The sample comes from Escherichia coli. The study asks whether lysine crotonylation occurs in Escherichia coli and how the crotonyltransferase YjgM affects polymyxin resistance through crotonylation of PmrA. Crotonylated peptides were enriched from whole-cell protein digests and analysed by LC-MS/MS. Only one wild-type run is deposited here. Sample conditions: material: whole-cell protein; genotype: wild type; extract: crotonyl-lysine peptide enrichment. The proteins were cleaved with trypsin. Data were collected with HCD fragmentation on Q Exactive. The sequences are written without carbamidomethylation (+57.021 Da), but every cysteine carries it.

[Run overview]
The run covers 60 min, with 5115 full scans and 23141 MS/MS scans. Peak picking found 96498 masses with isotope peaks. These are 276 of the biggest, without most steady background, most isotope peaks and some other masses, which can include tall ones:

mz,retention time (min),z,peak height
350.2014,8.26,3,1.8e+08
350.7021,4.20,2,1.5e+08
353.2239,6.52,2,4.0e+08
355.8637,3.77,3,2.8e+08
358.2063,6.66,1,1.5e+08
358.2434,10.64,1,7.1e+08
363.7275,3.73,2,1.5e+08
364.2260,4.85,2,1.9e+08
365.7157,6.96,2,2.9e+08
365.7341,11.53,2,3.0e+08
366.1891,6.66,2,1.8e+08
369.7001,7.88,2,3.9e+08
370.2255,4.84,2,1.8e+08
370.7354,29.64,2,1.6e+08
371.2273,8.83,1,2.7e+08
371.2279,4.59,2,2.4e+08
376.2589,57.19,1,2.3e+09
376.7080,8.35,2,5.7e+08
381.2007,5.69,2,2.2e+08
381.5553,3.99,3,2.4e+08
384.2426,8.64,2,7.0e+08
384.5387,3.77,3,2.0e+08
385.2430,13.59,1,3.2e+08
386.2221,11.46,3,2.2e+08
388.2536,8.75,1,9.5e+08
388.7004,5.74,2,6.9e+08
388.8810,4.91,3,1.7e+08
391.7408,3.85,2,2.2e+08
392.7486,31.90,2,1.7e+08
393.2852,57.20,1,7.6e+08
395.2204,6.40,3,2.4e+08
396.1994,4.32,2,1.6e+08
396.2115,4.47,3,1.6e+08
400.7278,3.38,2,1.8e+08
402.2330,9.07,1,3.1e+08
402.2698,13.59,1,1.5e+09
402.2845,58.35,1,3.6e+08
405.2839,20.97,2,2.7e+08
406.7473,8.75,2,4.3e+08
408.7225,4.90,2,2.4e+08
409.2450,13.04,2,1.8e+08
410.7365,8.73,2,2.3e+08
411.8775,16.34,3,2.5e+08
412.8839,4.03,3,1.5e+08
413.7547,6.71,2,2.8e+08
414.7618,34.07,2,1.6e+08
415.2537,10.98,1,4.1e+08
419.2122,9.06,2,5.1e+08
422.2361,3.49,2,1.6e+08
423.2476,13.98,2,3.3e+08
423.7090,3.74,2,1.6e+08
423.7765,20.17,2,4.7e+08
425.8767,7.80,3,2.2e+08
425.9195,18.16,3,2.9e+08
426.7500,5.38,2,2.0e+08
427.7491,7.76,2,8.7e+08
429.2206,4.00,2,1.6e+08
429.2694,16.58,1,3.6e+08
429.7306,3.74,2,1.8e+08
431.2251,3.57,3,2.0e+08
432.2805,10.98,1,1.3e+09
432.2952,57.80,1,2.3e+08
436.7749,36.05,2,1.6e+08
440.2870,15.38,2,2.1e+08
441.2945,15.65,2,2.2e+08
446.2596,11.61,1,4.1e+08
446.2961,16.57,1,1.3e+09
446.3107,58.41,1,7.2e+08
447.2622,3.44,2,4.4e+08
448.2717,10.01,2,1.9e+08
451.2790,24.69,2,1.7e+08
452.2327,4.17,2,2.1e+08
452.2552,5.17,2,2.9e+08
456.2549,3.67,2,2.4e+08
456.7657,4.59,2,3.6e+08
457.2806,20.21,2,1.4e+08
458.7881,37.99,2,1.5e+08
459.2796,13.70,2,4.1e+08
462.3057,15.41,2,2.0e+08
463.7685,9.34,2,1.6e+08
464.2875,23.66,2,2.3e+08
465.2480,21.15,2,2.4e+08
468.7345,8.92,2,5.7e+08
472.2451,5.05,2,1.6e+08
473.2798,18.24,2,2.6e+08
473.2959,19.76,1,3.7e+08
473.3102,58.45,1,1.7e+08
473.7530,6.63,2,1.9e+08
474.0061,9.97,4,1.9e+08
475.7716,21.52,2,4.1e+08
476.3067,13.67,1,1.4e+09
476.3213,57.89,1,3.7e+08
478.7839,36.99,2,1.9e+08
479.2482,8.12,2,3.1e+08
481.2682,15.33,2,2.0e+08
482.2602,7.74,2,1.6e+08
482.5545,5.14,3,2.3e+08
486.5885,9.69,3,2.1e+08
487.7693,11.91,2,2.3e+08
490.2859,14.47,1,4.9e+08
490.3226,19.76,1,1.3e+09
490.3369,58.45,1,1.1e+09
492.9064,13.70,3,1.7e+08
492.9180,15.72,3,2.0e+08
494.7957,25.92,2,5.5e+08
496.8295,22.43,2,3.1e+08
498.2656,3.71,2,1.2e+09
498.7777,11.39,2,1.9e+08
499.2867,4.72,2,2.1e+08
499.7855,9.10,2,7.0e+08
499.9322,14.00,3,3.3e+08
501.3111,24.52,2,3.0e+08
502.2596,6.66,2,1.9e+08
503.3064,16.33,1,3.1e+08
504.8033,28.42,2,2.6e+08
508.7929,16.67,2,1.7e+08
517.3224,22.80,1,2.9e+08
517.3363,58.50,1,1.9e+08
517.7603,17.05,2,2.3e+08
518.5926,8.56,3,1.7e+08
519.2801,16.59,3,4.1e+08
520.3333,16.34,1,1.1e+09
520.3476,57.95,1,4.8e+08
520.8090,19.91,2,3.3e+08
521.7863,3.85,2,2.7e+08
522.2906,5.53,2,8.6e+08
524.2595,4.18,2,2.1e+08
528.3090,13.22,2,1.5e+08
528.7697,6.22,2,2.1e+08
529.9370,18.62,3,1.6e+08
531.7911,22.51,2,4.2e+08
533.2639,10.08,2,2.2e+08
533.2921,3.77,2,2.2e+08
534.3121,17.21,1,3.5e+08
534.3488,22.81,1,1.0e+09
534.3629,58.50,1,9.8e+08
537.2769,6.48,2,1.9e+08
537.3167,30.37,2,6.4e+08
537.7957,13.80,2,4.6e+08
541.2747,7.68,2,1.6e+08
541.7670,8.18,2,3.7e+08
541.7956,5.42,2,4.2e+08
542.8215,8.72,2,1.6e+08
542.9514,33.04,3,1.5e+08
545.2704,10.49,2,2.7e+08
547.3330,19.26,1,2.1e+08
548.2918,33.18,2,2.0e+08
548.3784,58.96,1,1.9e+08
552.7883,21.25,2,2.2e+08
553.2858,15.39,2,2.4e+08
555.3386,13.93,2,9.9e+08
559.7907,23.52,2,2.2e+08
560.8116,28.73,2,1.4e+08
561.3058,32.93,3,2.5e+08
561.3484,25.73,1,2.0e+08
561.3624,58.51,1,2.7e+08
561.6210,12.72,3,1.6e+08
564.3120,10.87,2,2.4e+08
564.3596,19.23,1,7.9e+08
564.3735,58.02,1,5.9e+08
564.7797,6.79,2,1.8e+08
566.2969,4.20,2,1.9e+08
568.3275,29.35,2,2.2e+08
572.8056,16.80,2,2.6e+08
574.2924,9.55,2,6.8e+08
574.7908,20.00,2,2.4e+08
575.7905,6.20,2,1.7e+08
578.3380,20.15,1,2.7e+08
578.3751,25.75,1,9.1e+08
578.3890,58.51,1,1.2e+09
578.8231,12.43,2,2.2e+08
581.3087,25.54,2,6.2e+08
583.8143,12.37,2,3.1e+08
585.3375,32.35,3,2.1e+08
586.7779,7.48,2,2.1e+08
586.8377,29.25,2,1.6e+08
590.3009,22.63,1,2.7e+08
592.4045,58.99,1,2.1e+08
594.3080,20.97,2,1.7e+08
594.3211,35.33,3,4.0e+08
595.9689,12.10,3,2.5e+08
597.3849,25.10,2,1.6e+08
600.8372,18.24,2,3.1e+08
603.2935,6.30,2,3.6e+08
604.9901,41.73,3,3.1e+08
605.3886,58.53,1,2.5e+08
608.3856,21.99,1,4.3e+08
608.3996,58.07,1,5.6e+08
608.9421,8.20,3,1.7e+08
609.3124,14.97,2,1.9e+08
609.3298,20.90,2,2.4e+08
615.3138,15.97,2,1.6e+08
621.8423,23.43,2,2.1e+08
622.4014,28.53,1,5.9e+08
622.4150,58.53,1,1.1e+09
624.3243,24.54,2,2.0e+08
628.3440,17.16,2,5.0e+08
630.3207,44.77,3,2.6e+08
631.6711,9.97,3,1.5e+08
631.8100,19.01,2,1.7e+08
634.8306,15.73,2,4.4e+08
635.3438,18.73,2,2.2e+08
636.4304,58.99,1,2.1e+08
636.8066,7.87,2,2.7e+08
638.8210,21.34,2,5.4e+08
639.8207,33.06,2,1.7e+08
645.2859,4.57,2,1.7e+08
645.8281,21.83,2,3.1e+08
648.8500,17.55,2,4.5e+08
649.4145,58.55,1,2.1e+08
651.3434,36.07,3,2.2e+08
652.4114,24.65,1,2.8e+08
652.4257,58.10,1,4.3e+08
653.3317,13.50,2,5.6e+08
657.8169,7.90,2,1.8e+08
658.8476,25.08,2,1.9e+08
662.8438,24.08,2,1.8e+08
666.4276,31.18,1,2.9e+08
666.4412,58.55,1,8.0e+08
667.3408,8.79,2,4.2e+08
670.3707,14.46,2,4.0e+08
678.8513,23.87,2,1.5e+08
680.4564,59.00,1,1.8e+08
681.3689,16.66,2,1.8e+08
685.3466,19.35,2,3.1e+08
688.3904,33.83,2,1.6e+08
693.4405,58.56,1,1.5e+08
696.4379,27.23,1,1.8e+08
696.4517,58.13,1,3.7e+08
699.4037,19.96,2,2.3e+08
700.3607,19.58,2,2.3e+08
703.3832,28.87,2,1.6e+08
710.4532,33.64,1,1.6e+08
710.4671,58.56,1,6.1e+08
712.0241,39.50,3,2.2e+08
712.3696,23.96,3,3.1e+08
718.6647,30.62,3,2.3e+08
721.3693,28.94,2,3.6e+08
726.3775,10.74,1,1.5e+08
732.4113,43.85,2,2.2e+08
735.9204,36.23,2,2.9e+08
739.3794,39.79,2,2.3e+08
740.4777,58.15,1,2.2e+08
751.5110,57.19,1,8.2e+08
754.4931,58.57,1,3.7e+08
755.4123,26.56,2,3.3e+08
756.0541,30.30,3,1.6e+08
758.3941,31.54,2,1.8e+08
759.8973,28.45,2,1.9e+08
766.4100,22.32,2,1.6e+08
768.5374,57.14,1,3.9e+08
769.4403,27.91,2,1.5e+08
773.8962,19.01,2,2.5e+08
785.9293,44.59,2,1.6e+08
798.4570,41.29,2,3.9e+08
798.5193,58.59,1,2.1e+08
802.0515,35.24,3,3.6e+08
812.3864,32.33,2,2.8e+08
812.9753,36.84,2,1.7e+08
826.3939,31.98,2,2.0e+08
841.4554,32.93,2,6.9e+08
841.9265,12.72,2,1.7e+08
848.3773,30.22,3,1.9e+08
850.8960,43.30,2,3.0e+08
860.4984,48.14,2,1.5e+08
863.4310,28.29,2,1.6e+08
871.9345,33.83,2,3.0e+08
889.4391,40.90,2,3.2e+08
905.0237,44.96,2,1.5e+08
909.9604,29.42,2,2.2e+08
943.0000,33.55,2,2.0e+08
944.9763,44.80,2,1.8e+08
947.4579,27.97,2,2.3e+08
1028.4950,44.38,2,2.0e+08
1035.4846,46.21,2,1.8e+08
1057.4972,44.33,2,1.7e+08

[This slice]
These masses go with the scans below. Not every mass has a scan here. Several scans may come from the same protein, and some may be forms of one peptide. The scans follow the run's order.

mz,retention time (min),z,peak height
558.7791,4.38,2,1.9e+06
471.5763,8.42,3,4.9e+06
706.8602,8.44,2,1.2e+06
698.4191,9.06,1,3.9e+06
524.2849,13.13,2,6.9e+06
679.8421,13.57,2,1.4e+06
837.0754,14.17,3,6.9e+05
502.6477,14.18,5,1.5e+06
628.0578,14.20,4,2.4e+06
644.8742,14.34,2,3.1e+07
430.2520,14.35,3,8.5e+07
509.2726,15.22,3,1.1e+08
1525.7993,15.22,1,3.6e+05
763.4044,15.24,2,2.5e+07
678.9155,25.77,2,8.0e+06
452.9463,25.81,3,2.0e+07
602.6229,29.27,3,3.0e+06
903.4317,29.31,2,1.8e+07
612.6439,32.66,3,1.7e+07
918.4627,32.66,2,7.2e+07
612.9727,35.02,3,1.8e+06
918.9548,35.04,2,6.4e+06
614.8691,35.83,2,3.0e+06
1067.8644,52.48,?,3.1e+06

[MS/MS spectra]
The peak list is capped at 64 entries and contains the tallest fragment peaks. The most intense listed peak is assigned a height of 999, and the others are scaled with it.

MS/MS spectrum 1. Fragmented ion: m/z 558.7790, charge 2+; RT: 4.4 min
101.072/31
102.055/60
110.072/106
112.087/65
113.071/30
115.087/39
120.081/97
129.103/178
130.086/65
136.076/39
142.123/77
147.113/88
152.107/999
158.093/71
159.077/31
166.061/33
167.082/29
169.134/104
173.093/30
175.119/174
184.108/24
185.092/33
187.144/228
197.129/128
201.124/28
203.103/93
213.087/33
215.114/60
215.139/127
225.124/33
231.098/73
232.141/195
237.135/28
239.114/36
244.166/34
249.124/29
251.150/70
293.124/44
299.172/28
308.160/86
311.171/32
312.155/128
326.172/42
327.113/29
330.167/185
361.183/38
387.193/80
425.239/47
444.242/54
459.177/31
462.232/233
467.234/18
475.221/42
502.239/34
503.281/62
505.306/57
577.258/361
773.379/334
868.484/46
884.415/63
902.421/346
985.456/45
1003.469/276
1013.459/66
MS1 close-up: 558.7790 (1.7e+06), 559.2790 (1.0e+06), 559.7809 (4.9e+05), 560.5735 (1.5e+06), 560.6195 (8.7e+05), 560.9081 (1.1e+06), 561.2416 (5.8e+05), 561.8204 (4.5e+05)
Fragment assignments: y1 +R = 175.119 | y2 +G = 232.141 | y3 +E = 361.183 | y4 +T = 462.232 | y5 +D = 577.258 | y6 +K(cr) = 773.379 | y6²⁺ = 387.193 | y7 +E = 902.421 | y8 +T = 1003.469 | y8²⁺ = 502.239 | b2 +IT = 215.139 | y1-NH3 = 158.093 | y2-NH3 = 215.114 | y7-H2O = 884.415 | y8-H2O = 985.456 | b2-H2O = 197.129 | b3-H2O = 326.172 | a2 = 187.144 | internal TE-CO = 203.103 | internal TE-H2O = 213.087 | internal TE = 231.098 | internal K(cr)D = 312.155 | Imm-E = 102.055 | Imm-R-NH3 = 112.087
Leading candidate: ITEK(cr)DTEGR (0.90)
Source protein: Alkyl hydroperoxide reductase C (ahpC, P0AE10)

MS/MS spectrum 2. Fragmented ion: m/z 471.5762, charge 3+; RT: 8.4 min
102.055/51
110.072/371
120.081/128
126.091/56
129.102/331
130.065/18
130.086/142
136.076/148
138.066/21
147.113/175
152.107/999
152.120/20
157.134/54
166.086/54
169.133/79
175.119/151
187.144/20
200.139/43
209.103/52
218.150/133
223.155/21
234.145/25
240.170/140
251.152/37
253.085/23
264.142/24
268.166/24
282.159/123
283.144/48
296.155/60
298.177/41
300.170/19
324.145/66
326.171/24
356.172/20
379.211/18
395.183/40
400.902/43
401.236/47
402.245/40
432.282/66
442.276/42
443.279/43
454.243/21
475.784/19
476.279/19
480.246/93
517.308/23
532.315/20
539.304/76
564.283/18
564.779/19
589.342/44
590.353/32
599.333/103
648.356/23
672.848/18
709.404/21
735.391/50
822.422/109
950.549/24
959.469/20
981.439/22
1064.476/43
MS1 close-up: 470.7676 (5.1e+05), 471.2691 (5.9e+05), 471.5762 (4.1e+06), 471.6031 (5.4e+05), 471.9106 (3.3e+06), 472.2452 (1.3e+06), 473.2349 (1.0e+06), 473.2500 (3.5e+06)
Fragment assignments: y1 +K = 147.113 | y2 +A = 218.150 | y4 +TI = 432.282 | y6 +SE = 648.356 | y7 +S = 735.391 | y8 +S = 822.422 | y9 +H = 959.469 | y9²⁺ = 480.246 | b2 +K(cr)A = 268.166 | b3 +W = 454.243 | b4²⁺ +H = 296.155 | b8 = 981.439 | y1-H2O = 129.102 | y1-NH3 = 130.086 | y2-H2O = 200.139 | y10-H2O²⁺ = 564.283 | b9-H2O = 1064.476 | a1 = 169.133 | a2 = 240.170 | internal AWH = 395.183 | Imm-E = 102.055 | Imm-H = 110.072
Leading candidate: K(cr)AWHSSSETIAK (0.90)
Source protein: Alkyl hydroperoxide reductase C (ahpC, P0AE10)

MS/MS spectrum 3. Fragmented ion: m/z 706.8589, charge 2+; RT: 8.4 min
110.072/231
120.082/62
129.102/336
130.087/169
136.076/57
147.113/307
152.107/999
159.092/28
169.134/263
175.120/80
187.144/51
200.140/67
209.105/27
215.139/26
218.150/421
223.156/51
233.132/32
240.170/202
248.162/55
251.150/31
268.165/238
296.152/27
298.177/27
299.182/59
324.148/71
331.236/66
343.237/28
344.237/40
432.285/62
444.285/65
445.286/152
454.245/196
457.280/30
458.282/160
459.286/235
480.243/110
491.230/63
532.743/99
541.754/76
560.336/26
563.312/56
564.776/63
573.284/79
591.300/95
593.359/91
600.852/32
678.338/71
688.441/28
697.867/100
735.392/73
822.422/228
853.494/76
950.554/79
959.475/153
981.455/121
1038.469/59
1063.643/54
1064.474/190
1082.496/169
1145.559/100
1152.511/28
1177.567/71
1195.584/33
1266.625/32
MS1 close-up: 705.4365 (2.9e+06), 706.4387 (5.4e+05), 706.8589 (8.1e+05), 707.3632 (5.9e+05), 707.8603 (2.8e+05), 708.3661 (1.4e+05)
The same neutral mass as scan 2, in a different charge state and at about the same time. Shared peaks include scan 2's b8, y1, y2, y4, y7, y8, y9 and y9²⁺.
Fragment assignments: y1 +K = 147.113 | y2 +A = 218.150 | y3 +I = 331.236 | y4 +T = 432.285 | y7 +SSE = 735.392 | y8 +S = 822.422 | y9 +H = 959.475 | y9²⁺ = 480.243 | y10 +W = 1145.559 | y10²⁺ = 573.284 | b2 +K(cr)A = 268.165 | b3 +W = 454.245 | b4 +H = 591.300 | b5 +S = 678.338 | b8 +SSE = 981.455 | b8²⁺ = 491.230 | b9 +T = 1082.496 | b9²⁺ = 541.754 | b10 +I = 1195.584 | b11 +A = 1266.625 | y1-H2O = 129.102 | y1-NH3 = 130.087 | y2-H2O = 200.140 | y10-NH3²⁺ = 564.776 | b9-H2O = 1064.474 | b9-H2O²⁺ = 532.743 | b10-H2O = 1177.567 | a1 = 169.134 | a2 = 240.170 | a4 = 563.312 | precursor-H2O²⁺ = 697.867 | internal TI-CO = 187.144 | internal TI = 215.139 | internal WH-CO = 296.152 | internal WH = 324.148 | Imm-H = 110.072 | Imm-W = 159.092
Leading candidate: K(cr)AWHSSSETIAK (0.90)
Source protein: Alkyl hydroperoxide reductase C (ahpC, P0AE10)

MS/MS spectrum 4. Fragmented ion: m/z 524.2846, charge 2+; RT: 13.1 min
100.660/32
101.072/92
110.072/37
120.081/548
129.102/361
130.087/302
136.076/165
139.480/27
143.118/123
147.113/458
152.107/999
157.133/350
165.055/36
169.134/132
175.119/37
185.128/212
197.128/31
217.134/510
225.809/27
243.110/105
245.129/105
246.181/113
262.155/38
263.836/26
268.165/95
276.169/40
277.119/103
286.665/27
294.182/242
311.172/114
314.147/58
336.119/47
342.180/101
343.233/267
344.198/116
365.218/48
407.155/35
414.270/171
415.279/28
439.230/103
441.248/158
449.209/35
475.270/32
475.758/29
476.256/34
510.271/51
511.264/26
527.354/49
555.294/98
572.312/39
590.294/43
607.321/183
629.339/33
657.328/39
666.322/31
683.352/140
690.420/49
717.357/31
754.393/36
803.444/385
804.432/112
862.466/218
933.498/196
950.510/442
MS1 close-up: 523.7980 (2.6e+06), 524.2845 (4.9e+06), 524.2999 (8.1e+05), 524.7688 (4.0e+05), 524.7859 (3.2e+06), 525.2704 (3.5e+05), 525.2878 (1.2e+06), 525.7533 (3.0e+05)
Fragment assignments: y1 +K = 147.113 | y2 +F = 294.182 | y3 +A = 365.218 | y5 +NQ = 607.321 | y6 +K(cr) = 803.444 | y7 +F = 950.510 | y7²⁺ = 475.758 | b2 +PF = 245.129 | b3 +K(cr) = 441.248 | b4 +N = 555.294 | b5 +Q = 683.352 | b5²⁺ = 342.180 | b6 +A = 754.393 | y1-H2O = 129.102 | y1-NH3 = 130.087 | y2-H2O = 276.169 | y4-H2O = 475.270 | y4-NH3 = 476.256 | y5-NH3 = 590.294 | b5-NH3 = 666.322 | a2 = 217.134 | internal NQ = 243.110 | internal K(cr)N = 311.172 | internal NQA = 314.147 | internal FK(cr) = 344.198 | internal K(cr)NQ = 439.230 | internal K(cr)NQA = 510.271 | Imm-Q = 101.072 | Imm-F = 120.081
Leading candidate: PFK(cr)NQAFK (0.90)
Source protein: Alkyl hydroperoxide reductase C (ahpC, P0AE10)

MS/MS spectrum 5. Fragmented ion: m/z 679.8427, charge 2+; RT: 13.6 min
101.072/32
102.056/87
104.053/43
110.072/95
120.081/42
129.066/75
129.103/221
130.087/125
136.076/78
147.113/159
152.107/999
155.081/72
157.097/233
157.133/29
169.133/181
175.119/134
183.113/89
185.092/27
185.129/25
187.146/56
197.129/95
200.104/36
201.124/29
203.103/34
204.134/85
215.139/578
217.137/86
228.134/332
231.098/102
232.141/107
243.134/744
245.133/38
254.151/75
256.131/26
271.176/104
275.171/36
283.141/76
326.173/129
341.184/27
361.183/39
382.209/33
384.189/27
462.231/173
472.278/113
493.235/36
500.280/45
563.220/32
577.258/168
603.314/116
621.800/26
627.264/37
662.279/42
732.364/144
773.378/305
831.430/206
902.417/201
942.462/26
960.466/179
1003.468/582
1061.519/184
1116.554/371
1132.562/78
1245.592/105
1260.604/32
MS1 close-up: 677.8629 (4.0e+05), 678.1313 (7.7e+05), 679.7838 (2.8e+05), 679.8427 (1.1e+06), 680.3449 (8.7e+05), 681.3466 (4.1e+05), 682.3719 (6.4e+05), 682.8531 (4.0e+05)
Relative to scan 1, the neutral mass is about 242.13 Da heavier. Shared peaks include that scan's y1, y2, y3, y4, y5, y6, y7 and y8.
Fragment assignments: y1 +R = 175.119 | y2 +G = 232.141 | y3 +E = 361.183 | y4 +T = 462.231 | y5 +D = 577.258 | y6 +K(cr) = 773.378 | y7 +E = 902.417 | y8 +T = 1003.468 | y9 +I = 1116.554 | y10 +E = 1245.592 | b2 +IE = 243.134 | y8-H2O²⁺ = 493.235 | a2 = 215.139 | internal TE-CO = 203.103 | internal TE = 231.098 | internal EK(cr) = 326.173 | Imm-E = 102.056
Leading candidate: IEITEK(cr)DTEGR (0.90)
Source protein: Alkyl hydroperoxide reductase C (ahpC, P0AE10)

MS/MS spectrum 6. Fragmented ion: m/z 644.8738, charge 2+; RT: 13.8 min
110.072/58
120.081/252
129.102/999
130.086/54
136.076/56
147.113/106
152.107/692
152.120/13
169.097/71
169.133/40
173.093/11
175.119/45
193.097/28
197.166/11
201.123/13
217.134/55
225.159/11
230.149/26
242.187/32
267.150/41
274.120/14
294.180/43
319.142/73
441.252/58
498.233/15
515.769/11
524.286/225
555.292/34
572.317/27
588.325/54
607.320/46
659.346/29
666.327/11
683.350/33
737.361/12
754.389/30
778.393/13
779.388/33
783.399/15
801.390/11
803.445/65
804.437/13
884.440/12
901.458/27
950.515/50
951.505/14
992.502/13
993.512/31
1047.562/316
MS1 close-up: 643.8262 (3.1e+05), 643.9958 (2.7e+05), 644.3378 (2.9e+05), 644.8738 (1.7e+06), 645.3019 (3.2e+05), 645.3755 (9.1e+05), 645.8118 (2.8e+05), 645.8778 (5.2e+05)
Against scan 4, the neutral mass is about 241.18 Da heavier. The peaks in common include scan 4's y1, y2, y5, y6 and y7.
Fragment assignments: y1 +K = 147.113 | y2 +F = 294.180 | y5 +NQA = 607.320 | y6 +K(cr) = 803.445 | y7 +F = 950.515 | y8 +P = 1047.562 | y8²⁺ = 524.286 | b2 +IK = 242.187 | y1-H2O = 129.102 | y1-NH3 = 130.086 | y8-NH3²⁺ = 515.769 | b2-NH3 = 225.159 | internal PFK(cr) = 441.252 | internal PFK(cr)N = 555.292 | internal PFK(cr)NQ = 683.350 | internal PFK(cr)NQA = 754.389 | Imm-F = 120.081
Leading candidate: IKPFK(cr)NQAFK (0.99)
Source protein: Alkyl hydroperoxide reductase C (ahpC, P0AE10)

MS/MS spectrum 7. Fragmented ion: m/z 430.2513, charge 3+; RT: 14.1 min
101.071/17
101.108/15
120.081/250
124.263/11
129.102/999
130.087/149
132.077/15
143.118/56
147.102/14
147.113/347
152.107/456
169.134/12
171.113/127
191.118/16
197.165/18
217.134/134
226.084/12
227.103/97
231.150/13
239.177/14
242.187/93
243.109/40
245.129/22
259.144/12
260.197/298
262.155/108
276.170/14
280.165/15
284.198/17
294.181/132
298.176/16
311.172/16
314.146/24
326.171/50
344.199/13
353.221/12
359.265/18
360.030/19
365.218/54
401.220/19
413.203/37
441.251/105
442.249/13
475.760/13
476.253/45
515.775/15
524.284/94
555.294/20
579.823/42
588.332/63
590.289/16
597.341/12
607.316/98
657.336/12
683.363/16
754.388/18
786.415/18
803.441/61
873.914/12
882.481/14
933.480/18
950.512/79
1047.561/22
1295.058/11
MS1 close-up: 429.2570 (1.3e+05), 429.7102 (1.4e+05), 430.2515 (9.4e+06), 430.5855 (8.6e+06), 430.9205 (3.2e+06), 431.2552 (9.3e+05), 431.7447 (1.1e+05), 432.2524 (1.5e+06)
The same neutral mass as scan 6, at another charge and at about the same time. Recurring here: scan 6's b2, y1, y2, y5, y6, y7, y8 and y8²⁺.
Fragment assignments: y1 +K = 147.113 | y2 +F = 294.181 | y3 +A = 365.218 | y5 +NQ = 607.316 | y6 +K(cr) = 803.441 | y7 +F = 950.512 | y7²⁺ = 475.760 | y8 +P = 1047.561 | y8²⁺ = 524.284 | y9²⁺ +K = 588.332 | b2 +IK = 242.187 | y1-H2O = 129.102 | y1-NH3 = 130.087 | y2-H2O = 276.170 | y4-NH3 = 476.253 | y5-NH3 = 590.289 | y6-NH3 = 786.415 | y7-NH3 = 933.480 | y8-NH3²⁺ = 515.775 | y9-NH3²⁺ = 579.823 | internal NQA = 314.146 | internal PFK(cr) = 441.251 | internal PFK(cr)N = 555.294 | internal PFK(cr)NQA = 754.388 | Imm-Q = 101.071 | Imm-K = 101.108 | Imm-F = 120.081
Leading candidate: IKPFK(cr)NQAFK (0.99)
Source protein: Alkyl hydroperoxide reductase C (ahpC, P0AE10)

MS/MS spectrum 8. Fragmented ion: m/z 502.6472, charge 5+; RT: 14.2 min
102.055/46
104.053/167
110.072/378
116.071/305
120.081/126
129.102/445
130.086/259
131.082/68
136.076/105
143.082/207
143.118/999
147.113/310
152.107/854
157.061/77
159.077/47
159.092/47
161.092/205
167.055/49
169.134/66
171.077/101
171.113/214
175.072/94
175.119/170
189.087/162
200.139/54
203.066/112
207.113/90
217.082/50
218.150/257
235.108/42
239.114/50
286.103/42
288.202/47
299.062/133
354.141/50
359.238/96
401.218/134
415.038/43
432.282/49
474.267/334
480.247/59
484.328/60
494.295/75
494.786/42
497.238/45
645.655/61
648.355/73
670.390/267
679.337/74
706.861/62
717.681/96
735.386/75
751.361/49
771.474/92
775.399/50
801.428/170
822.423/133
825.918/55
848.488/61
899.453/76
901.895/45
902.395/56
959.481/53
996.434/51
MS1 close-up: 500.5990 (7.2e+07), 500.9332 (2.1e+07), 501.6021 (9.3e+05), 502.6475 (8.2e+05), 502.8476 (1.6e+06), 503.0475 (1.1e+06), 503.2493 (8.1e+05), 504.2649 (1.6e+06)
Relative to scan 2, the neutral mass is about 1096.49 Da heavier. Shared peaks include that scan's y1, y2, y4, y6, y7, y8, y9 and y9²⁺.
Fragment assignments: y1 +K = 147.113 | y2 +A = 218.150 | y4 +TI = 432.282 | y6 +SE = 648.355 | y7 +S = 735.386 | y8 +S = 822.423 | y9 +H = 959.481 | y9²⁺ = 480.247 | y12²⁺ +K(cr)AW = 706.861 | y13²⁺ +H = 775.399 | y14²⁺ +T = 825.918 | y15²⁺ +F = 899.453 | y16³⁺ +H = 645.655 | y17³⁺ +T = 679.337 | y18³⁺ +D = 717.681 | y19³⁺ +T = 751.361 | b2 +AV = 171.113 | y1-H2O = 129.102 | y1-NH3 = 130.086 | y2-H2O = 200.139 | a2 = 143.118 | internal DTH = 354.141 | Imm-E = 102.055 | Imm-H = 110.072 | Imm-F = 120.081 | Imm-W = 159.092
Leading candidate: AVSTDTHFTHK(cr)AWHSSSETIAK (0.90)
Source protein: Alkyl hydroperoxide reductase C (ahpC, P0AE10)

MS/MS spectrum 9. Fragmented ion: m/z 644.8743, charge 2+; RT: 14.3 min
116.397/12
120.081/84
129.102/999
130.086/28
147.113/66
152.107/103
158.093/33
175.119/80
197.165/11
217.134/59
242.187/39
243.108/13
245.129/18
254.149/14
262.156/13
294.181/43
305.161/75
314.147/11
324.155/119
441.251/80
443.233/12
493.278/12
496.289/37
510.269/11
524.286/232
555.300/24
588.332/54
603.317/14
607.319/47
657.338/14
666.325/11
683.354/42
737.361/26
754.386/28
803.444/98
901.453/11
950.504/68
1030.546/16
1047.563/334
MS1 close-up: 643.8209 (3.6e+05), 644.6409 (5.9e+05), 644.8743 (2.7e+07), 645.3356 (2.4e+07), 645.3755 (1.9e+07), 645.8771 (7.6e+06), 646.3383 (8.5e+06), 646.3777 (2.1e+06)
The same precursor as scan 6 and at about the same time. The peaks in common include that scan's b2, y1, y2, y5, y6, y7, y8 and y8²⁺.
Fragment assignments: y1 +K = 147.113 | y2 +F = 294.181 | y4 +QA = 493.278 | y5 +N = 607.319 | y6 +K(cr) = 803.444 | y7 +F = 950.504 | y8 +P = 1047.563 | y8²⁺ = 524.286 | y9²⁺ +K = 588.332 | b2 +IK = 242.187 | y1-H2O = 129.102 | y1-NH3 = 130.086 | y8-NH3 = 1030.546 | internal NQA = 314.147 | internal PFK(cr) = 441.251 | internal K(cr)NQA = 510.269 | internal PFK(cr)NQ = 683.354 | internal PFK(cr)NQA = 754.386 | Imm-F = 120.081
Leading candidate: IKPFK(cr)NQAFK (0.99)
Source protein: Alkyl hydroperoxide reductase C (ahpC, P0AE10)

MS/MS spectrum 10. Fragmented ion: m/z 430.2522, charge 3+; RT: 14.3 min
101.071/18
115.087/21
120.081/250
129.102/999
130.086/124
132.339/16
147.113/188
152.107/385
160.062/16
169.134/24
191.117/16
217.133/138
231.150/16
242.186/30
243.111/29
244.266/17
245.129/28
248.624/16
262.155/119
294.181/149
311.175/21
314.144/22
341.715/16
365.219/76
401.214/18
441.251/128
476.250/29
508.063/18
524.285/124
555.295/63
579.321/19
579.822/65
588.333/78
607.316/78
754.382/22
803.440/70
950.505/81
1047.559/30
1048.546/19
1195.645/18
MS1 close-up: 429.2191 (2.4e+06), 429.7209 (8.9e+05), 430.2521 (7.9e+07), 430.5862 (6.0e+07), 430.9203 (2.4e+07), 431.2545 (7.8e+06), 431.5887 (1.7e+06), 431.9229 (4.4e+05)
The same neutral mass as scan 9, in a different charge state and at about the same time. Shared peaks include that scan's y1, y2, y5, y6, y7, y8, y8²⁺ and y9²⁺.
Fragment assignments: y1 +K = 147.113 | y2 +F = 294.181 | y3 +A = 365.219 | y5 +NQ = 607.316 | y6 +K(cr) = 803.440 | y7 +F = 950.505 | y8 +P = 1047.559 | y8²⁺ = 524.285 | y9²⁺ +K = 588.333 | b2 +IK = 242.186 | b5²⁺ +PFK(cr) = 341.715 | y1-H2O = 129.102 | y1-NH3 = 130.086 | y4-NH3 = 476.250 | y9-NH3²⁺ = 579.822 | internal NQA = 314.144 | internal PFK(cr) = 441.251 | internal PFK(cr)N = 555.295 | internal PFK(cr)NQA = 754.382 | Imm-Q = 101.071 | Imm-F = 120.081
Leading candidate: IKPFK(cr)NQAFK (0.99)
Source protein: Alkyl hydroperoxide reductase C (ahpC, P0AE10)

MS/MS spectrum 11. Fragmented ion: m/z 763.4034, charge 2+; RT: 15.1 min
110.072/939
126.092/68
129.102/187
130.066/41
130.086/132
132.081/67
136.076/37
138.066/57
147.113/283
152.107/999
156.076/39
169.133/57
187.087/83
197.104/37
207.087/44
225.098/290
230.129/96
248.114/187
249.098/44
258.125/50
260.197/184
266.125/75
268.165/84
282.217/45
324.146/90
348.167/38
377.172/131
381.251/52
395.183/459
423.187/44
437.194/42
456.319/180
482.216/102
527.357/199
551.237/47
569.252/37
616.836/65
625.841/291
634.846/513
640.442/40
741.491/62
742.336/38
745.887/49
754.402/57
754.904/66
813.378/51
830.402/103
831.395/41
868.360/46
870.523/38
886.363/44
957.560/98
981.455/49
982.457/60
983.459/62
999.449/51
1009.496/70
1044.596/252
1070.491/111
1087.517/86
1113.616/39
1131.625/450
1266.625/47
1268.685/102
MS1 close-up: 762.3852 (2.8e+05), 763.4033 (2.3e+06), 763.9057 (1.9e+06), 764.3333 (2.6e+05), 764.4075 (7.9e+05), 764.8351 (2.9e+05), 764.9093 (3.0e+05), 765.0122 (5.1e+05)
Fragment assignments: y1 +K = 147.113 | y2 +I = 260.197 | y3 +K(cr) = 456.319 | y4 +A = 527.357 | y5 +I = 640.442 | y6 +T = 741.491 | y7 +E = 870.523 | y8 +S = 957.560 | y9 +S = 1044.596 | y10 +S = 1131.625 | y11 +H = 1268.685 | y11²⁺ = 634.846 | b2 +AW = 258.125 | b3 +H = 395.183 | b4 +S = 482.216 | b5 +S = 569.252 | b8 +SET = 886.363 | b9 +I = 999.449 | b10 +A = 1070.491 | b11 +K(cr) = 1266.625 | y1-H2O = 129.102 | y1-NH3 = 130.086 | y10-H2O = 1113.616 | y11-H2O²⁺ = 625.841 | b3-H2O = 377.172 | b5-H2O = 551.237 | b8-H2O = 868.360 | b9-H2O = 981.455 | a2 = 230.129 | precursor-H2O²⁺ = 754.402 | internal HS-CO = 197.104 | internal HS-H2O = 207.087 | internal HS = 225.098 | internal AK(cr) = 268.165 | internal WH = 324.146 | internal IAK(cr) = 381.251 | Imm-H = 110.072 | precursor-H2O²⁺ M+1 = 754.904 | b9-H2O M+1 = 982.457 | b9-H2O M+2 = 983.459
Leading candidate: AWHSSSETIAK(cr)IK (0.99)
Source protein: Alkyl hydroperoxide reductase C (ahpC, P0AE10)

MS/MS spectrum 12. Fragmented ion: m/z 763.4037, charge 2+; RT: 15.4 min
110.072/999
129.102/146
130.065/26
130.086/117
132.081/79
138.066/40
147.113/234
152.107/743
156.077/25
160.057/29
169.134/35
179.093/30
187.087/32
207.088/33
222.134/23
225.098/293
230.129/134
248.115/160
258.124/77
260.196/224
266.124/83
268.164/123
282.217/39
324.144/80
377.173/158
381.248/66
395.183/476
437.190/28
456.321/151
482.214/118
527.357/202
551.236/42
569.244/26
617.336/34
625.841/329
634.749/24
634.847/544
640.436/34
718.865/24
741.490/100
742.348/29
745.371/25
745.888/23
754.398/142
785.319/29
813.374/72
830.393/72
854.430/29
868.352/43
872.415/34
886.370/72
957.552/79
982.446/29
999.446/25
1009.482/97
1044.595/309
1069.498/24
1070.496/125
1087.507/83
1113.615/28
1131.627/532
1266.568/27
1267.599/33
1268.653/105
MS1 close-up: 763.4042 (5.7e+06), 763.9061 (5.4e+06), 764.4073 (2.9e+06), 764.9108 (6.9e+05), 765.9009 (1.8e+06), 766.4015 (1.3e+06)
Same precursor as scan 11 and at about the same time. The peaks in common include scan 11's y3, y4, y5, y6, y8, y9, y10 and y11²⁺.
Fragment assignments: y1 +K = 147.113 | y2 +I = 260.196 | y3 +K(cr) = 456.321 | y4 +A = 527.357 | y5 +I = 640.436 | y6 +T = 741.490 | y8 +SE = 957.552 | y9 +S = 1044.595 | y10 +S = 1131.627 | y11²⁺ +H = 634.847 | b2 +AW = 258.124 | b3 +H = 395.183 | b4 +S = 482.214 | b5 +S = 569.244 | b7 +SE = 785.319 | b8 +T = 886.370 | b9 +I = 999.446 | b10 +A = 1070.496 | y1-H2O = 129.102 | y1-NH3 = 130.086 | y10-H2O = 1113.615 | y11-H2O²⁺ = 625.841 | b3-H2O = 377.173 | b5-H2O = 551.236 | b8-H2O = 868.352 | a2 = 230.129 | precursor-H2O²⁺ = 754.398 | internal HS-H2O = 207.088 | internal HS = 225.098 | internal AK(cr) = 268.164 | internal WH = 324.144 | internal IAK(cr) = 381.248 | Imm-H = 110.072
Leading candidate: AWHSSSETIAK(cr)IK (0.99)
Source protein: Alkyl hydroperoxide reductase C (ahpC, P0AE10)

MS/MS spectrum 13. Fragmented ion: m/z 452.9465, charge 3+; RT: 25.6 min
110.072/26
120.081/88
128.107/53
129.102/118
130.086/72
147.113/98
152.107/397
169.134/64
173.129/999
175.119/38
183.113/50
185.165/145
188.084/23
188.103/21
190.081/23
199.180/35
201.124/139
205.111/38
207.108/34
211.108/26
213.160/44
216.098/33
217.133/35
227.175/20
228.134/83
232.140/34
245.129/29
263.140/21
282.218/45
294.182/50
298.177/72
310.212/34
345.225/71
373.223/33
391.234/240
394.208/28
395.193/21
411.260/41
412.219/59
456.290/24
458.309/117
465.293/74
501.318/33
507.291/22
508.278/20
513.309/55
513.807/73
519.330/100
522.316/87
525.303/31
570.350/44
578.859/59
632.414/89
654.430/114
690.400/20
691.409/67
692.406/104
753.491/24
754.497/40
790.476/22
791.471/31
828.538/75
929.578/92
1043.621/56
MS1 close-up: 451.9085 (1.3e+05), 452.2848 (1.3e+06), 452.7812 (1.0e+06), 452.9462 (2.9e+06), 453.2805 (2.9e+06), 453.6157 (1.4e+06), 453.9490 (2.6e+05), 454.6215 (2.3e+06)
Fragment assignments: y1 +K = 147.113 | y2 +F = 294.182 | y3 +P = 391.234 | y4 +K = 519.330 | y5 +I = 632.414 | y6 +K(cr) = 828.538 | y7 +T = 929.578 | y7²⁺ = 465.293 | y8 +N = 1043.621 | y8²⁺ = 522.316 | y9²⁺ +I = 578.859 | b2 +SL = 201.124 | y1-H2O = 129.102 | y1-NH3 = 130.086 | y3-H2O = 373.223 | y4-H2O = 501.318 | y7-H2O²⁺ = 456.290 | y8-H2O²⁺ = 513.309 | y8-NH3²⁺ = 513.807 | y9-NH3²⁺ = 570.350 | b2-H2O = 183.113 | a2 = 173.129 | internal NT-CO = 188.103 | internal LI-CO = 199.180 | internal NT = 216.098 | internal PF-CO = 217.133 | internal LI = 227.175 | internal IN = 228.134 | internal PF = 245.129 | internal K(cr)I-CO = 282.218 | internal TK(cr) = 298.177 | internal K(cr)I = 310.212 | internal NTK(cr)-H2O = 394.208 | internal TK(cr)I = 411.260 | internal NTK(cr) = 412.219 | internal INTK(cr) = 525.303 | Imm-F = 120.081
Leading candidate: SLINTK(cr)IKPFK (0.99)
Source protein: Alkyl hydroperoxide reductase C (ahpC, P0AE10)

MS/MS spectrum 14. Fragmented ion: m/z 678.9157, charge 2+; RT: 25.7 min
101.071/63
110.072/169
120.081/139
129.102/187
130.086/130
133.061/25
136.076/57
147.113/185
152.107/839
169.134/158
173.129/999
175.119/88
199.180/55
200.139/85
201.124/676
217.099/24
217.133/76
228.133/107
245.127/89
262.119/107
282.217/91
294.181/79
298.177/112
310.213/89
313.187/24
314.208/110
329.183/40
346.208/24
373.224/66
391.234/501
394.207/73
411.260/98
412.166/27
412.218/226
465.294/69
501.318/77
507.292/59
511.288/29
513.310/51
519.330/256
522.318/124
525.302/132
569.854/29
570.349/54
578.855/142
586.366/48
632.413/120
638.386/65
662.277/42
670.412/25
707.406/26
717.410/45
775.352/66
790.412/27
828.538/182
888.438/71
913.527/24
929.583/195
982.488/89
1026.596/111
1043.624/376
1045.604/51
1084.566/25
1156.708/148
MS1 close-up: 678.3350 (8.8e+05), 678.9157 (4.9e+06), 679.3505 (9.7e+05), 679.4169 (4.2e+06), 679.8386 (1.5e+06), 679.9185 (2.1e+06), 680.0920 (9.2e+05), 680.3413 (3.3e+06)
Same neutral mass as scan 13, in a different charge state and at about the same time. Recurring here: scan 13's y4, y5, y6, y7, y7²⁺, y8, y8²⁺ and y9²⁺.
Fragment assignments: y1 +K = 147.113 | y2 +F = 294.181 | y3 +P = 391.234 | y4 +K = 519.330 | y5 +I = 632.413 | y6 +K(cr) = 828.538 | y7 +T = 929.583 | y7²⁺ = 465.294 | y8 +N = 1043.624 | y8²⁺ = 522.318 | y9 +I = 1156.708 | y9²⁺ = 578.855 | b2 +SL = 201.124 | b3 +I = 314.208 | y1-H2O = 129.102 | y1-NH3 = 130.086 | y3-H2O = 373.224 | y4-H2O = 501.318 | y8-NH3 = 1026.596 | y8-H2O²⁺ = 513.310 | y9-H2O²⁺ = 569.854 | y9-NH3²⁺ = 570.349 | b5-H2O = 511.288 | b6-H2O = 707.406 | a2 = 173.129 | internal IN-CO = 200.139 | internal PF-CO = 217.133 | internal IN = 228.133 | internal PF = 245.127 | internal K(cr)I-CO = 282.217 | internal TK(cr) = 298.177 | internal K(cr)I = 310.213 | internal INT = 329.183 | internal NTK(cr)-H2O = 394.207 | internal TK(cr)I = 411.260 | internal NTK(cr) = 412.218 | internal INTK(cr) = 525.302 | Imm-F = 120.081
Leading candidate: SLINTK(cr)IKPFK (0.99)
Source protein: Alkyl hydroperoxide reductase C (ahpC, P0AE10)

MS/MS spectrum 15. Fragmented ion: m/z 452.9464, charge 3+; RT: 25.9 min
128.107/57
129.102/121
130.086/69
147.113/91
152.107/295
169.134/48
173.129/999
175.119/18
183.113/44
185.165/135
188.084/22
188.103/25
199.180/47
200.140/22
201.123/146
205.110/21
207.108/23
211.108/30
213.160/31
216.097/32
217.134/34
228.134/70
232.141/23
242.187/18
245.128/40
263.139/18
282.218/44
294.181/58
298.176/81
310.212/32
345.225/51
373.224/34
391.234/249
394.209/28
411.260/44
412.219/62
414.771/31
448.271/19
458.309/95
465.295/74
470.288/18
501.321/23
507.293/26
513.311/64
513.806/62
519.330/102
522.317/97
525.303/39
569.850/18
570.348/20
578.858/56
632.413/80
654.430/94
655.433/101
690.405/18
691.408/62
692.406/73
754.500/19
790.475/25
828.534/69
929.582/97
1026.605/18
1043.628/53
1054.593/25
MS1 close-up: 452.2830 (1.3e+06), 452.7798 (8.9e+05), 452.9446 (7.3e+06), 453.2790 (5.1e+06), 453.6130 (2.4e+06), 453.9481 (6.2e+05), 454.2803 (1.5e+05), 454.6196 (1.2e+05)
The same precursor as scan 13 and at about the same time. Shared peaks include scan 13's y4, y5, y6, y7, y7²⁺, y8, y8²⁺ and y9²⁺.
Fragment assignments: y1 +K = 147.113 | y2 +F = 294.181 | y3 +P = 391.234 | y4 +K = 519.330 | y5 +I = 632.413 | y6 +K(cr) = 828.534 | y6²⁺ = 414.771 | y7 +T = 929.582 | y7²⁺ = 465.295 | y8 +N = 1043.628 | y8²⁺ = 522.317 | y9²⁺ +I = 578.858 | b2 +SL = 201.123 | y1-H2O = 129.102 | y1-NH3 = 130.086 | y3-H2O = 373.224 | y4-H2O = 501.321 | y8-NH3 = 1026.605 | y8-H2O²⁺ = 513.311 | y8-NH3²⁺ = 513.806 | y9-H2O²⁺ = 569.850 | y9-NH3²⁺ = 570.348 | b2-H2O = 183.113 | a2 = 173.129 | internal NT-CO = 188.103 | internal IN-CO = 200.140 | internal NT = 216.097 | internal PF-CO = 217.134 | internal IN = 228.134 | internal IK = 242.187 | internal PF = 245.128 | internal K(cr)I-CO = 282.218 | internal TK(cr) = 298.176 | internal K(cr)I = 310.212 | internal NTK(cr)-H2O = 394.209 | internal TK(cr)I = 411.260 | internal NTK(cr) = 412.219 | internal INTK(cr) = 525.303
Leading candidate: SLINTK(cr)IKPFK (0.99)
Source protein: Alkyl hydroperoxide reductase C (ahpC, P0AE10)

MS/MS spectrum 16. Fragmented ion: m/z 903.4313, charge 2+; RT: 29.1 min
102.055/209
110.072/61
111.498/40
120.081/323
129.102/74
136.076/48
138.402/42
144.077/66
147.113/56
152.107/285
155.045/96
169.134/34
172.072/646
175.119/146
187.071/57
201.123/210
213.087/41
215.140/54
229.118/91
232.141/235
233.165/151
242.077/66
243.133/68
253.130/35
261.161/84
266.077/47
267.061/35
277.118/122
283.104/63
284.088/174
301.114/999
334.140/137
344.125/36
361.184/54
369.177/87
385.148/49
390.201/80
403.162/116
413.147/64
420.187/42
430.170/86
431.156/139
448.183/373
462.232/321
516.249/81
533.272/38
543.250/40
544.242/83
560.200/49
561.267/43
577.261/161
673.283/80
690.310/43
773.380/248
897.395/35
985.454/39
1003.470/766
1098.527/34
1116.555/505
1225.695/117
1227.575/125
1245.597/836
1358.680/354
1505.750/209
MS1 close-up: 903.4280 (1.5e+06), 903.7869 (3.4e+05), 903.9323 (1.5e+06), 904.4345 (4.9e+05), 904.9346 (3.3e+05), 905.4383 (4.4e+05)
Compared with scan 5, this peptide measures about 447.18 Da heavier. Shared peaks include scan 5's y2, y3, y4, y5, y6, y8, y9 and y10. Shifted by that mass: that scan's b2 to 690.310 (b6 here).
Fragment assignments: y1 +R = 175.119 | y2 +G = 232.141 | y3 +E = 361.184 | y4 +T = 462.232 | y5 +D = 577.261 | y6 +K(cr) = 773.380 | y8 +TE = 1003.470 | y9 +I = 1116.555 | y10 +E = 1245.597 | y11 +I = 1358.680 | y12 +F = 1505.750 | b2 +NG = 172.072 | b3 +E = 301.114 | b4 +F = 448.183 | b5 +I = 561.267 | b6 +E = 690.310 | y8-H2O = 985.454 | b2-NH3 = 155.045 | b3-H2O = 283.104 | b3-NH3 = 284.088 | b4-H2O = 430.170 | b4-NH3 = 431.156 | b5-NH3 = 544.242 | b6-NH3 = 673.283 | a2 = 144.077 | a4 = 420.187 | a5 = 533.272 | internal GE = 187.071 | internal IT = 215.140 | internal FI-CO = 233.165 | internal IE = 243.133 | internal FI = 261.161 | internal EF = 277.118 | internal GEF = 334.140 | internal EFI = 390.201 | Imm-E = 102.055 | Imm-F = 120.081
Leading candidate: NGEFIEITEK(cr)DTEGR (0.99)
Source protein: Alkyl hydroperoxide reductase C (ahpC, P0AE10)

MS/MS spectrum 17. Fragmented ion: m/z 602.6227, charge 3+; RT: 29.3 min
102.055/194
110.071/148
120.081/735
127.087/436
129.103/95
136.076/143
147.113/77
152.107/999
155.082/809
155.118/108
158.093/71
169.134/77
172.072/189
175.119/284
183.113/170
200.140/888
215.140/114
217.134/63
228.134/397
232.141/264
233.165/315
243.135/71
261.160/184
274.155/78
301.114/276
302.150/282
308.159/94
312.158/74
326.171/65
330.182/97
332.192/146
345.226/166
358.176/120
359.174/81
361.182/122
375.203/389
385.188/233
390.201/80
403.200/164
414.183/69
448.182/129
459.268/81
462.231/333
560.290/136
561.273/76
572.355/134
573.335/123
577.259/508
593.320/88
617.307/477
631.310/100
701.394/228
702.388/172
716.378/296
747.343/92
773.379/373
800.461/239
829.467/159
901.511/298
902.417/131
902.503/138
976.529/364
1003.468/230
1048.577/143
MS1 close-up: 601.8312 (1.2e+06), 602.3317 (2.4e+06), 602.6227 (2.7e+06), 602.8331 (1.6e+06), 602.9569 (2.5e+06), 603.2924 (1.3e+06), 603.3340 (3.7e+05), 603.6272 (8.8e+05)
The same neutral mass as scan 16, in a different charge state and at about the same time. Recurring here: scan 16's b4, y1, y2, y3, y4, y5, y6 and y8.
Fragment assignments: y1 +R = 175.119 | y2 +G = 232.141 | y3 +E = 361.182 | y4 +T = 462.231 | y5 +D = 577.259 | y6 +K(cr) = 773.379 | y7 +E = 902.417 | y8 +T = 1003.468 | b2 +NG = 172.072 | b3 +E = 301.114 | b4 +F = 448.182 | y1-NH3 = 158.093 | internal EFI = 390.201 | Imm-E = 102.055 | Imm-F = 120.081
Leading candidate: NGEFIEITEK(cr)DTEGR (0.99)
Source protein: Alkyl hydroperoxide reductase C (ahpC, P0AE10)
Probable second peptide in the scan: NIFLVGPMGAGK/2 at m/z 602.33, with y1 = 147.113 | b2 = 228.134 | y4 = 332.192 | b3 = 375.203 | y6 = 560.290 | y7 = 617.307 | y8 = 716.378 | y10 = 976.529

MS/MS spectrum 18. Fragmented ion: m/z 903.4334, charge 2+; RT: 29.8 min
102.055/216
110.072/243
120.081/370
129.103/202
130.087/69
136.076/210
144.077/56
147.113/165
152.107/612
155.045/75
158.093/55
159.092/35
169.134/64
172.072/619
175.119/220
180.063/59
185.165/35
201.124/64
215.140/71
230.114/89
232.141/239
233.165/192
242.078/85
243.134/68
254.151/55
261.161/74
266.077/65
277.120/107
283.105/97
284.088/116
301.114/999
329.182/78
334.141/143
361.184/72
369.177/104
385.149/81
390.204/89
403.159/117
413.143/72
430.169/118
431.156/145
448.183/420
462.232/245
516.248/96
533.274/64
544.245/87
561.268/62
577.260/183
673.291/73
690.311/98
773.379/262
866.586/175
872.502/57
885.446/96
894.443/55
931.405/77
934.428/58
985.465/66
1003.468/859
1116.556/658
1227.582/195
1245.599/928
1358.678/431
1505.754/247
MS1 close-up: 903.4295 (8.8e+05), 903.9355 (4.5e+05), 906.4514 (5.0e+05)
The same precursor as scan 16. The peaks in common include scan 16's y4, y5, y6, y8, y9, y10, y11 and y12.
Fragment assignments: y1 +R = 175.119 | y2 +G = 232.141 | y3 +E = 361.184 | y4 +T = 462.232 | y5 +D = 577.260 | y6 +K(cr) = 773.379 | y8 +TE = 1003.468 | y9 +I = 1116.556 | y10 +E = 1245.599 | y11 +I = 1358.678 | y12 +F = 1505.754 | b2 +NG = 172.072 | b3 +E = 301.114 | b4 +F = 448.183 | b5 +I = 561.268 | b6 +E = 690.311 | y1-NH3 = 158.093 | y8-H2O = 985.465 | y10-H2O = 1227.582 | b2-NH3 = 155.045 | b3-H2O = 283.105 | b3-NH3 = 284.088 | b4-H2O = 430.169 | b4-NH3 = 431.156 | b5-NH3 = 544.245 | a2 = 144.077 | a5 = 533.274 | internal IT = 215.140 | internal FI-CO = 233.165 | internal IE = 243.134 | internal FI = 261.161 | internal EF = 277.120 | internal GEF = 334.141 | internal EFI = 390.204 | Imm-E = 102.055 | Imm-F = 120.081
Leading candidate: NGEFIEITEK(cr)DTEGR (0.99)
Source protein: Alkyl hydroperoxide reductase C (ahpC, P0AE10)

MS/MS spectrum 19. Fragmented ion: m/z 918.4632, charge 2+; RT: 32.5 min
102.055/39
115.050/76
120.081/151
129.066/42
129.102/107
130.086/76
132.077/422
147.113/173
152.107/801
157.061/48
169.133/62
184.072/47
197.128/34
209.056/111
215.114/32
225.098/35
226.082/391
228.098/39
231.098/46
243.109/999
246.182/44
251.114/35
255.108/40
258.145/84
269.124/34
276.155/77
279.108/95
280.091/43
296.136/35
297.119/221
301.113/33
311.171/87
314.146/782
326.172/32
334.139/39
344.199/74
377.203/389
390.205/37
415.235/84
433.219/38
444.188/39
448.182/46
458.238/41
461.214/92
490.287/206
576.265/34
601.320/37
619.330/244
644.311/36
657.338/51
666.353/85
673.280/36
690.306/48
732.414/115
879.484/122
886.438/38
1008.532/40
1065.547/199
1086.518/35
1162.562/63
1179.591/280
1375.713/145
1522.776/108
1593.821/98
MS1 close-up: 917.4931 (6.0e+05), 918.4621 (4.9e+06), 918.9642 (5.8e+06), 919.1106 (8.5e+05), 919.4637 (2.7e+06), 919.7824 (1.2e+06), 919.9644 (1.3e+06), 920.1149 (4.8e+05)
Fragment assignments: y1 +K = 147.113 | y2 +E = 276.155 | y3 +T = 377.203 | y4 +I = 490.287 | y5 +E = 619.330 | y6 +I = 732.414 | y7 +F = 879.484 | y8 +E = 1008.532 | y9 +G = 1065.547 | y10 +N = 1179.591 | y11 +K(cr) = 1375.713 | y12 +F = 1522.776 | y13 +A = 1593.821 | b2 +NQ = 243.109 | b3 +A = 314.146 | b4 +F = 461.214 | b5 +K(cr) = 657.338 | y1-H2O = 129.102 | y1-NH3 = 130.086 | y2-H2O = 258.145 | y5-H2O = 601.320 | y10-NH3 = 1162.562 | b2-H2O = 225.098 | b2-NH3 = 226.082 | b3-H2O = 296.136 | b3-NH3 = 297.119 | b4-NH3 = 444.188 | a2 = 215.114 | a4 = 433.219 | internal TE = 231.098 | internal NGE = 301.113 | internal K(cr)N = 311.171 | internal GEF = 334.139 | internal FK(cr) = 344.199 | internal EFI = 390.205 | internal AFK(cr) = 415.235 | internal NGEF = 448.182 | internal FK(cr)N = 458.238 | Imm-E = 102.055 | Imm-F = 120.081
Leading candidate: NQAFK(cr)NGEFIEITEK (0.99)
Source protein: Alkyl hydroperoxide reductase C (ahpC, P0AE10)

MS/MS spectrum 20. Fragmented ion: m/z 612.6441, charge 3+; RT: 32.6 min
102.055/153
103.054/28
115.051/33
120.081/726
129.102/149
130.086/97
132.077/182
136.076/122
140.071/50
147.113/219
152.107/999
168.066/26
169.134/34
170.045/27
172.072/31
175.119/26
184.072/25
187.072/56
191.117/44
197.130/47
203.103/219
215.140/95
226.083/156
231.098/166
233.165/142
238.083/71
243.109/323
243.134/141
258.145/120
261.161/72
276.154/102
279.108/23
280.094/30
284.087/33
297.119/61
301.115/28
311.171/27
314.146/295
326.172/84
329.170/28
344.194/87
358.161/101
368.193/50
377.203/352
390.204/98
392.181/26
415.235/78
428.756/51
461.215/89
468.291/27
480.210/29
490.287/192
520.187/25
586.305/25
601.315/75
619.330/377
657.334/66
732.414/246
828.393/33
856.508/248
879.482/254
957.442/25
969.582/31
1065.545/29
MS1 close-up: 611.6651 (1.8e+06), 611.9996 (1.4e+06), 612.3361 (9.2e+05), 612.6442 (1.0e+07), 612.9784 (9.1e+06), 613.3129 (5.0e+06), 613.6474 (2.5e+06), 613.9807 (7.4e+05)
The same neutral mass as scan 19, in a different charge state and at about the same time. Recurring here: scan 19's y1, y2, y3, y4, y5, y6, y7 and y9.
Fragment assignments: y1 +K = 147.113 | y2 +E = 276.154 | y3 +T = 377.203 | y4 +I = 490.287 | y5 +E = 619.330 | y6 +I = 732.414 | y7 +F = 879.482 | y9 +GE = 1065.545 | b2 +NQ = 243.109 | b3 +A = 314.146 | b4 +F = 461.215 | b5 +K(cr) = 657.334 | b5²⁺ = 329.170 | b7 +NG = 828.393 | b8 +E = 957.442 | y1-H2O = 129.102 | y1-NH3 = 130.086 | y2-H2O = 258.145 | y5-H2O = 601.315 | b2-NH3 = 226.083 | b3-NH3 = 297.119 | internal NG = 172.072 | internal GE = 187.072 | internal IT-H2O = 197.130 | internal TE-CO = 203.103 | internal IT = 215.140 | internal TE = 231.098 | internal FI-CO = 233.165 | internal IE = 243.134 | internal FI = 261.161 | internal NGE = 301.115 | internal K(cr)N = 311.171 | internal FK(cr) = 344.194 | internal K(cr)NG = 368.193 | internal EFI = 390.204 | internal AFK(cr) = 415.235 | Imm-E = 102.055 | Imm-F = 120.081
Leading candidate: NQAFK(cr)NGEFIEITEK (0.99)
Source protein: Alkyl hydroperoxide reductase C (ahpC, P0AE10)

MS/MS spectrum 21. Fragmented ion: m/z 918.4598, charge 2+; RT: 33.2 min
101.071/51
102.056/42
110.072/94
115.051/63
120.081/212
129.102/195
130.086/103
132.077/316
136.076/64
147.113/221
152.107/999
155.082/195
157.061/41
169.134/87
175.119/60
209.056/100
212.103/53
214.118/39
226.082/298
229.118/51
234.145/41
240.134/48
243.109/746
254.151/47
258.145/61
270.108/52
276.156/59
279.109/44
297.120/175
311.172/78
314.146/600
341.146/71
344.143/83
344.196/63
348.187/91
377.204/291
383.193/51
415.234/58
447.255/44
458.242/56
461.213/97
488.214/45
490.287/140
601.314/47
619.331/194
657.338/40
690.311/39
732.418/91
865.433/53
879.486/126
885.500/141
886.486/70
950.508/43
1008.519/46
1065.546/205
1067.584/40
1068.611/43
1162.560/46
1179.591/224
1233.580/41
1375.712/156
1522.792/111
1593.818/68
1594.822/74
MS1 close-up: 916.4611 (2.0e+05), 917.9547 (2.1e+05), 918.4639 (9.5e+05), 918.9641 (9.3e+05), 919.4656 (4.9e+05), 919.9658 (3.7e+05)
The same neutral mass as scan 20, at another charge. Shared peaks include scan 20's y1, y2, y3, y4, y5, y6, y7 and y9.
Fragment assignments: y1 +K = 147.113 | y2 +E = 276.156 | y3 +T = 377.204 | y4 +I = 490.287 | y5 +E = 619.331 | y6 +I = 732.418 | y7 +F = 879.486 | y8 +E = 1008.519 | y9 +G = 1065.546 | y10 +N = 1179.591 | y11 +K(cr) = 1375.712 | y12 +F = 1522.792 | y13 +A = 1593.818 | b2 +NQ = 243.109 | b3 +A = 314.146 | b4 +F = 461.213 | b5 +K(cr) = 657.338 | y1-H2O = 129.102 | y1-NH3 = 130.086 | y2-H2O = 258.145 | y5-H2O = 601.314 | y10-NH3 = 1162.560 | b2-NH3 = 226.082 | b3-NH3 = 297.120 | internal K(cr)N = 311.172 | internal FK(cr) = 344.196 | internal AFK(cr) = 415.234 | internal FK(cr)N = 458.242 | Imm-Q = 101.071 | Imm-E = 102.056 | Imm-F = 120.081 | y13 M+1 = 1594.822
Leading candidate: NQAFK(cr)NGEFIEITEK (0.99)
Source protein: Alkyl hydroperoxide reductase C (ahpC, P0AE10)

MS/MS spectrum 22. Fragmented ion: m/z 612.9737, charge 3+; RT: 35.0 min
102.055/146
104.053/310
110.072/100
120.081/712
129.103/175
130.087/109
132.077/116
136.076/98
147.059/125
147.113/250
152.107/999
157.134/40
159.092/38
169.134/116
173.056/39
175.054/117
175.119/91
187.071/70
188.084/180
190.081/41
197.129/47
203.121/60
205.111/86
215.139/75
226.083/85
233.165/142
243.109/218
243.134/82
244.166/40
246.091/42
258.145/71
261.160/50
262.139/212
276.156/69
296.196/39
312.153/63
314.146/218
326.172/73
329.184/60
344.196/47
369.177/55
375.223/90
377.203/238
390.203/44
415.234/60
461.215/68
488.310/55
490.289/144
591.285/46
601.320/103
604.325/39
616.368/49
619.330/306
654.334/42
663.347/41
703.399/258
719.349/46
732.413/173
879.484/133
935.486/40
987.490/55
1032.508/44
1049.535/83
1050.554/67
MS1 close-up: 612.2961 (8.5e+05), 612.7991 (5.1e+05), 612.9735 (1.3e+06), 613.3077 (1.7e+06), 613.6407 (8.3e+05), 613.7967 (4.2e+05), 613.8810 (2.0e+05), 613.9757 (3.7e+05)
Compared with scan 19, the neutral mass is about 0.99 Da heavier. The peaks in common include scan 19's b4, y1, y2, y3, y4, y5, y6 and y7.
Fragment assignments: y1 +K = 147.113 | y2 +E = 276.156 | y3 +T = 377.203 | y4 +I = 490.289 | y5 +E = 619.330 | y6 +I = 732.413 | y7 +F = 879.484 | b2 +NQ = 243.109 | b3 +A = 314.146 | b4 +F = 461.215 | y1-H2O = 129.103 | y1-NH3 = 130.087 | y2-H2O = 258.145 | y5-H2O = 601.320 | b2-NH3 = 226.083 | internal K(cr)N(deam)G = 369.177 | internal EFI = 390.203 | internal AFK(cr) = 415.234 | Imm-E = 102.055 | Imm-F = 120.081
Leading candidate: NQAFK(cr)N(deam)GEFIEITEK (0.85)
Source protein: Alkyl hydroperoxide reductase C (ahpC, P0AE10)

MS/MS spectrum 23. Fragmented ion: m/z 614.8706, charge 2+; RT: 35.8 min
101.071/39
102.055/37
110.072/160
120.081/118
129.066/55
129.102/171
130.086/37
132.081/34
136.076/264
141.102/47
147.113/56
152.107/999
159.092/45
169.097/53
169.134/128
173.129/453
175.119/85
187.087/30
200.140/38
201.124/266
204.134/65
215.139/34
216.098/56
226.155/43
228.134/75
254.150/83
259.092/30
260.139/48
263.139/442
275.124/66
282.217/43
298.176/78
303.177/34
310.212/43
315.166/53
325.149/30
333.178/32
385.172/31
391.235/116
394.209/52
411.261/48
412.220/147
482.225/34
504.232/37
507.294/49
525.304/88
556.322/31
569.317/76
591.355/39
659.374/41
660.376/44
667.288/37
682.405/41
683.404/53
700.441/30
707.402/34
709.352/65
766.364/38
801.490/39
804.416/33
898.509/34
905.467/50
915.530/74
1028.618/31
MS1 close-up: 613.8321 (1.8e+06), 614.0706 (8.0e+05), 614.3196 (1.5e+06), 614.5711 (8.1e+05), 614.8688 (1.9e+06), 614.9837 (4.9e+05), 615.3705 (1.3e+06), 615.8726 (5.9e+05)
Relative to scan 14, this peptide measures about 128.09 Da lighter. Shared peaks include that scan's b2. Moved by the same mass: scan 14's y3 to 263.139 (y2 here), y4 to 391.235 (y3 here), y6 to 700.441 (y5 here), y7 to 801.490 (y6 here), y8 to 915.530 (y7 here).
Fragment assignments: y2 +PF = 263.139 | y3 +K = 391.235 | y5 +K(cr)I = 700.441 | y6 +T = 801.490 | y7 +N = 915.530 | y8 +I = 1028.618 | b2 +SL = 201.124 | y7-NH3 = 898.509 | a2 = 173.129 | internal NTK(cr)-H2O = 394.209 | internal TK(cr)I = 411.261 | internal NTK(cr) = 412.220 | internal INTK(cr) = 525.304 | Imm-F = 120.081
Leading candidate: SLINTK(cr)IKPF (0.90)
Source protein: Alkyl hydroperoxide reductase C (ahpC, P0AE10)

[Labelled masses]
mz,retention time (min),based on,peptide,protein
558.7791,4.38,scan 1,ITEK(cr)DTEGR,ahpC
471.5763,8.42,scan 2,K(cr)AWHSSSETIAK,ahpC
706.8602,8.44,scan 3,K(cr)AWHSSSETIAK,ahpC
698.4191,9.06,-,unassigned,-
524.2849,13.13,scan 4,PFK(cr)NQAFK,ahpC
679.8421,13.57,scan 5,IEITEK(cr)DTEGR,ahpC
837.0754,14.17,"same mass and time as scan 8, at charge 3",AVSTDTHFTHK(cr)AWHSSSETIAK,ahpC
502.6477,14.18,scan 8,AVSTDTHFTHK(cr)AWHSSSETIAK,ahpC
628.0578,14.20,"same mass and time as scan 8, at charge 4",AVSTDTHFTHK(cr)AWHSSSETIAK,ahpC
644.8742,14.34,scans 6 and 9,IKPFK(cr)NQAFK,ahpC
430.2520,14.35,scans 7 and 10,IKPFK(cr)NQAFK,ahpC
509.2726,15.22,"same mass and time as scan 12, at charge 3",AWHSSSETIAK(cr)IK,ahpC
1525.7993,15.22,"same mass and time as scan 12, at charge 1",AWHSSSETIAK(cr)IK,ahpC
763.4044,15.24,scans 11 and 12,AWHSSSETIAK(cr)IK,ahpC
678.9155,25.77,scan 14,SLINTK(cr)IKPFK,ahpC
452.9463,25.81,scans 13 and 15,SLINTK(cr)IKPFK,ahpC
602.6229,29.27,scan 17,NGEFIEITEK(cr)DTEGR,ahpC
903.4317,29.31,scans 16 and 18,NGEFIEITEK(cr)DTEGR,ahpC
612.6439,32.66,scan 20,NQAFK(cr)NGEFIEITEK,ahpC
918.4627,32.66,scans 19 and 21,NQAFK(cr)NGEFIEITEK,ahpC
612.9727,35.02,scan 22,NQAFK(cr)N(deam)GEFIEITEK,ahpC
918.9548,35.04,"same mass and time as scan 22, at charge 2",NQAFK(cr)N(deam)GEFIEITEK,ahpC
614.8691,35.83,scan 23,SLINTK(cr)IKPF,ahpC
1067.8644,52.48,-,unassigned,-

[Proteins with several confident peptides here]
- Scans 1, 2, 3, 4, 5, 6, 7, 8, 9, 10, 11, 12, 13, 14, 15, 16, 17, 18, 19, 20, 21, 22 and 23: 11 peptides of Alkyl hydroperoxide reductase C (ahpC, P0AE10). These scans cover residues 2-32 and 70-93 of its 187 residues.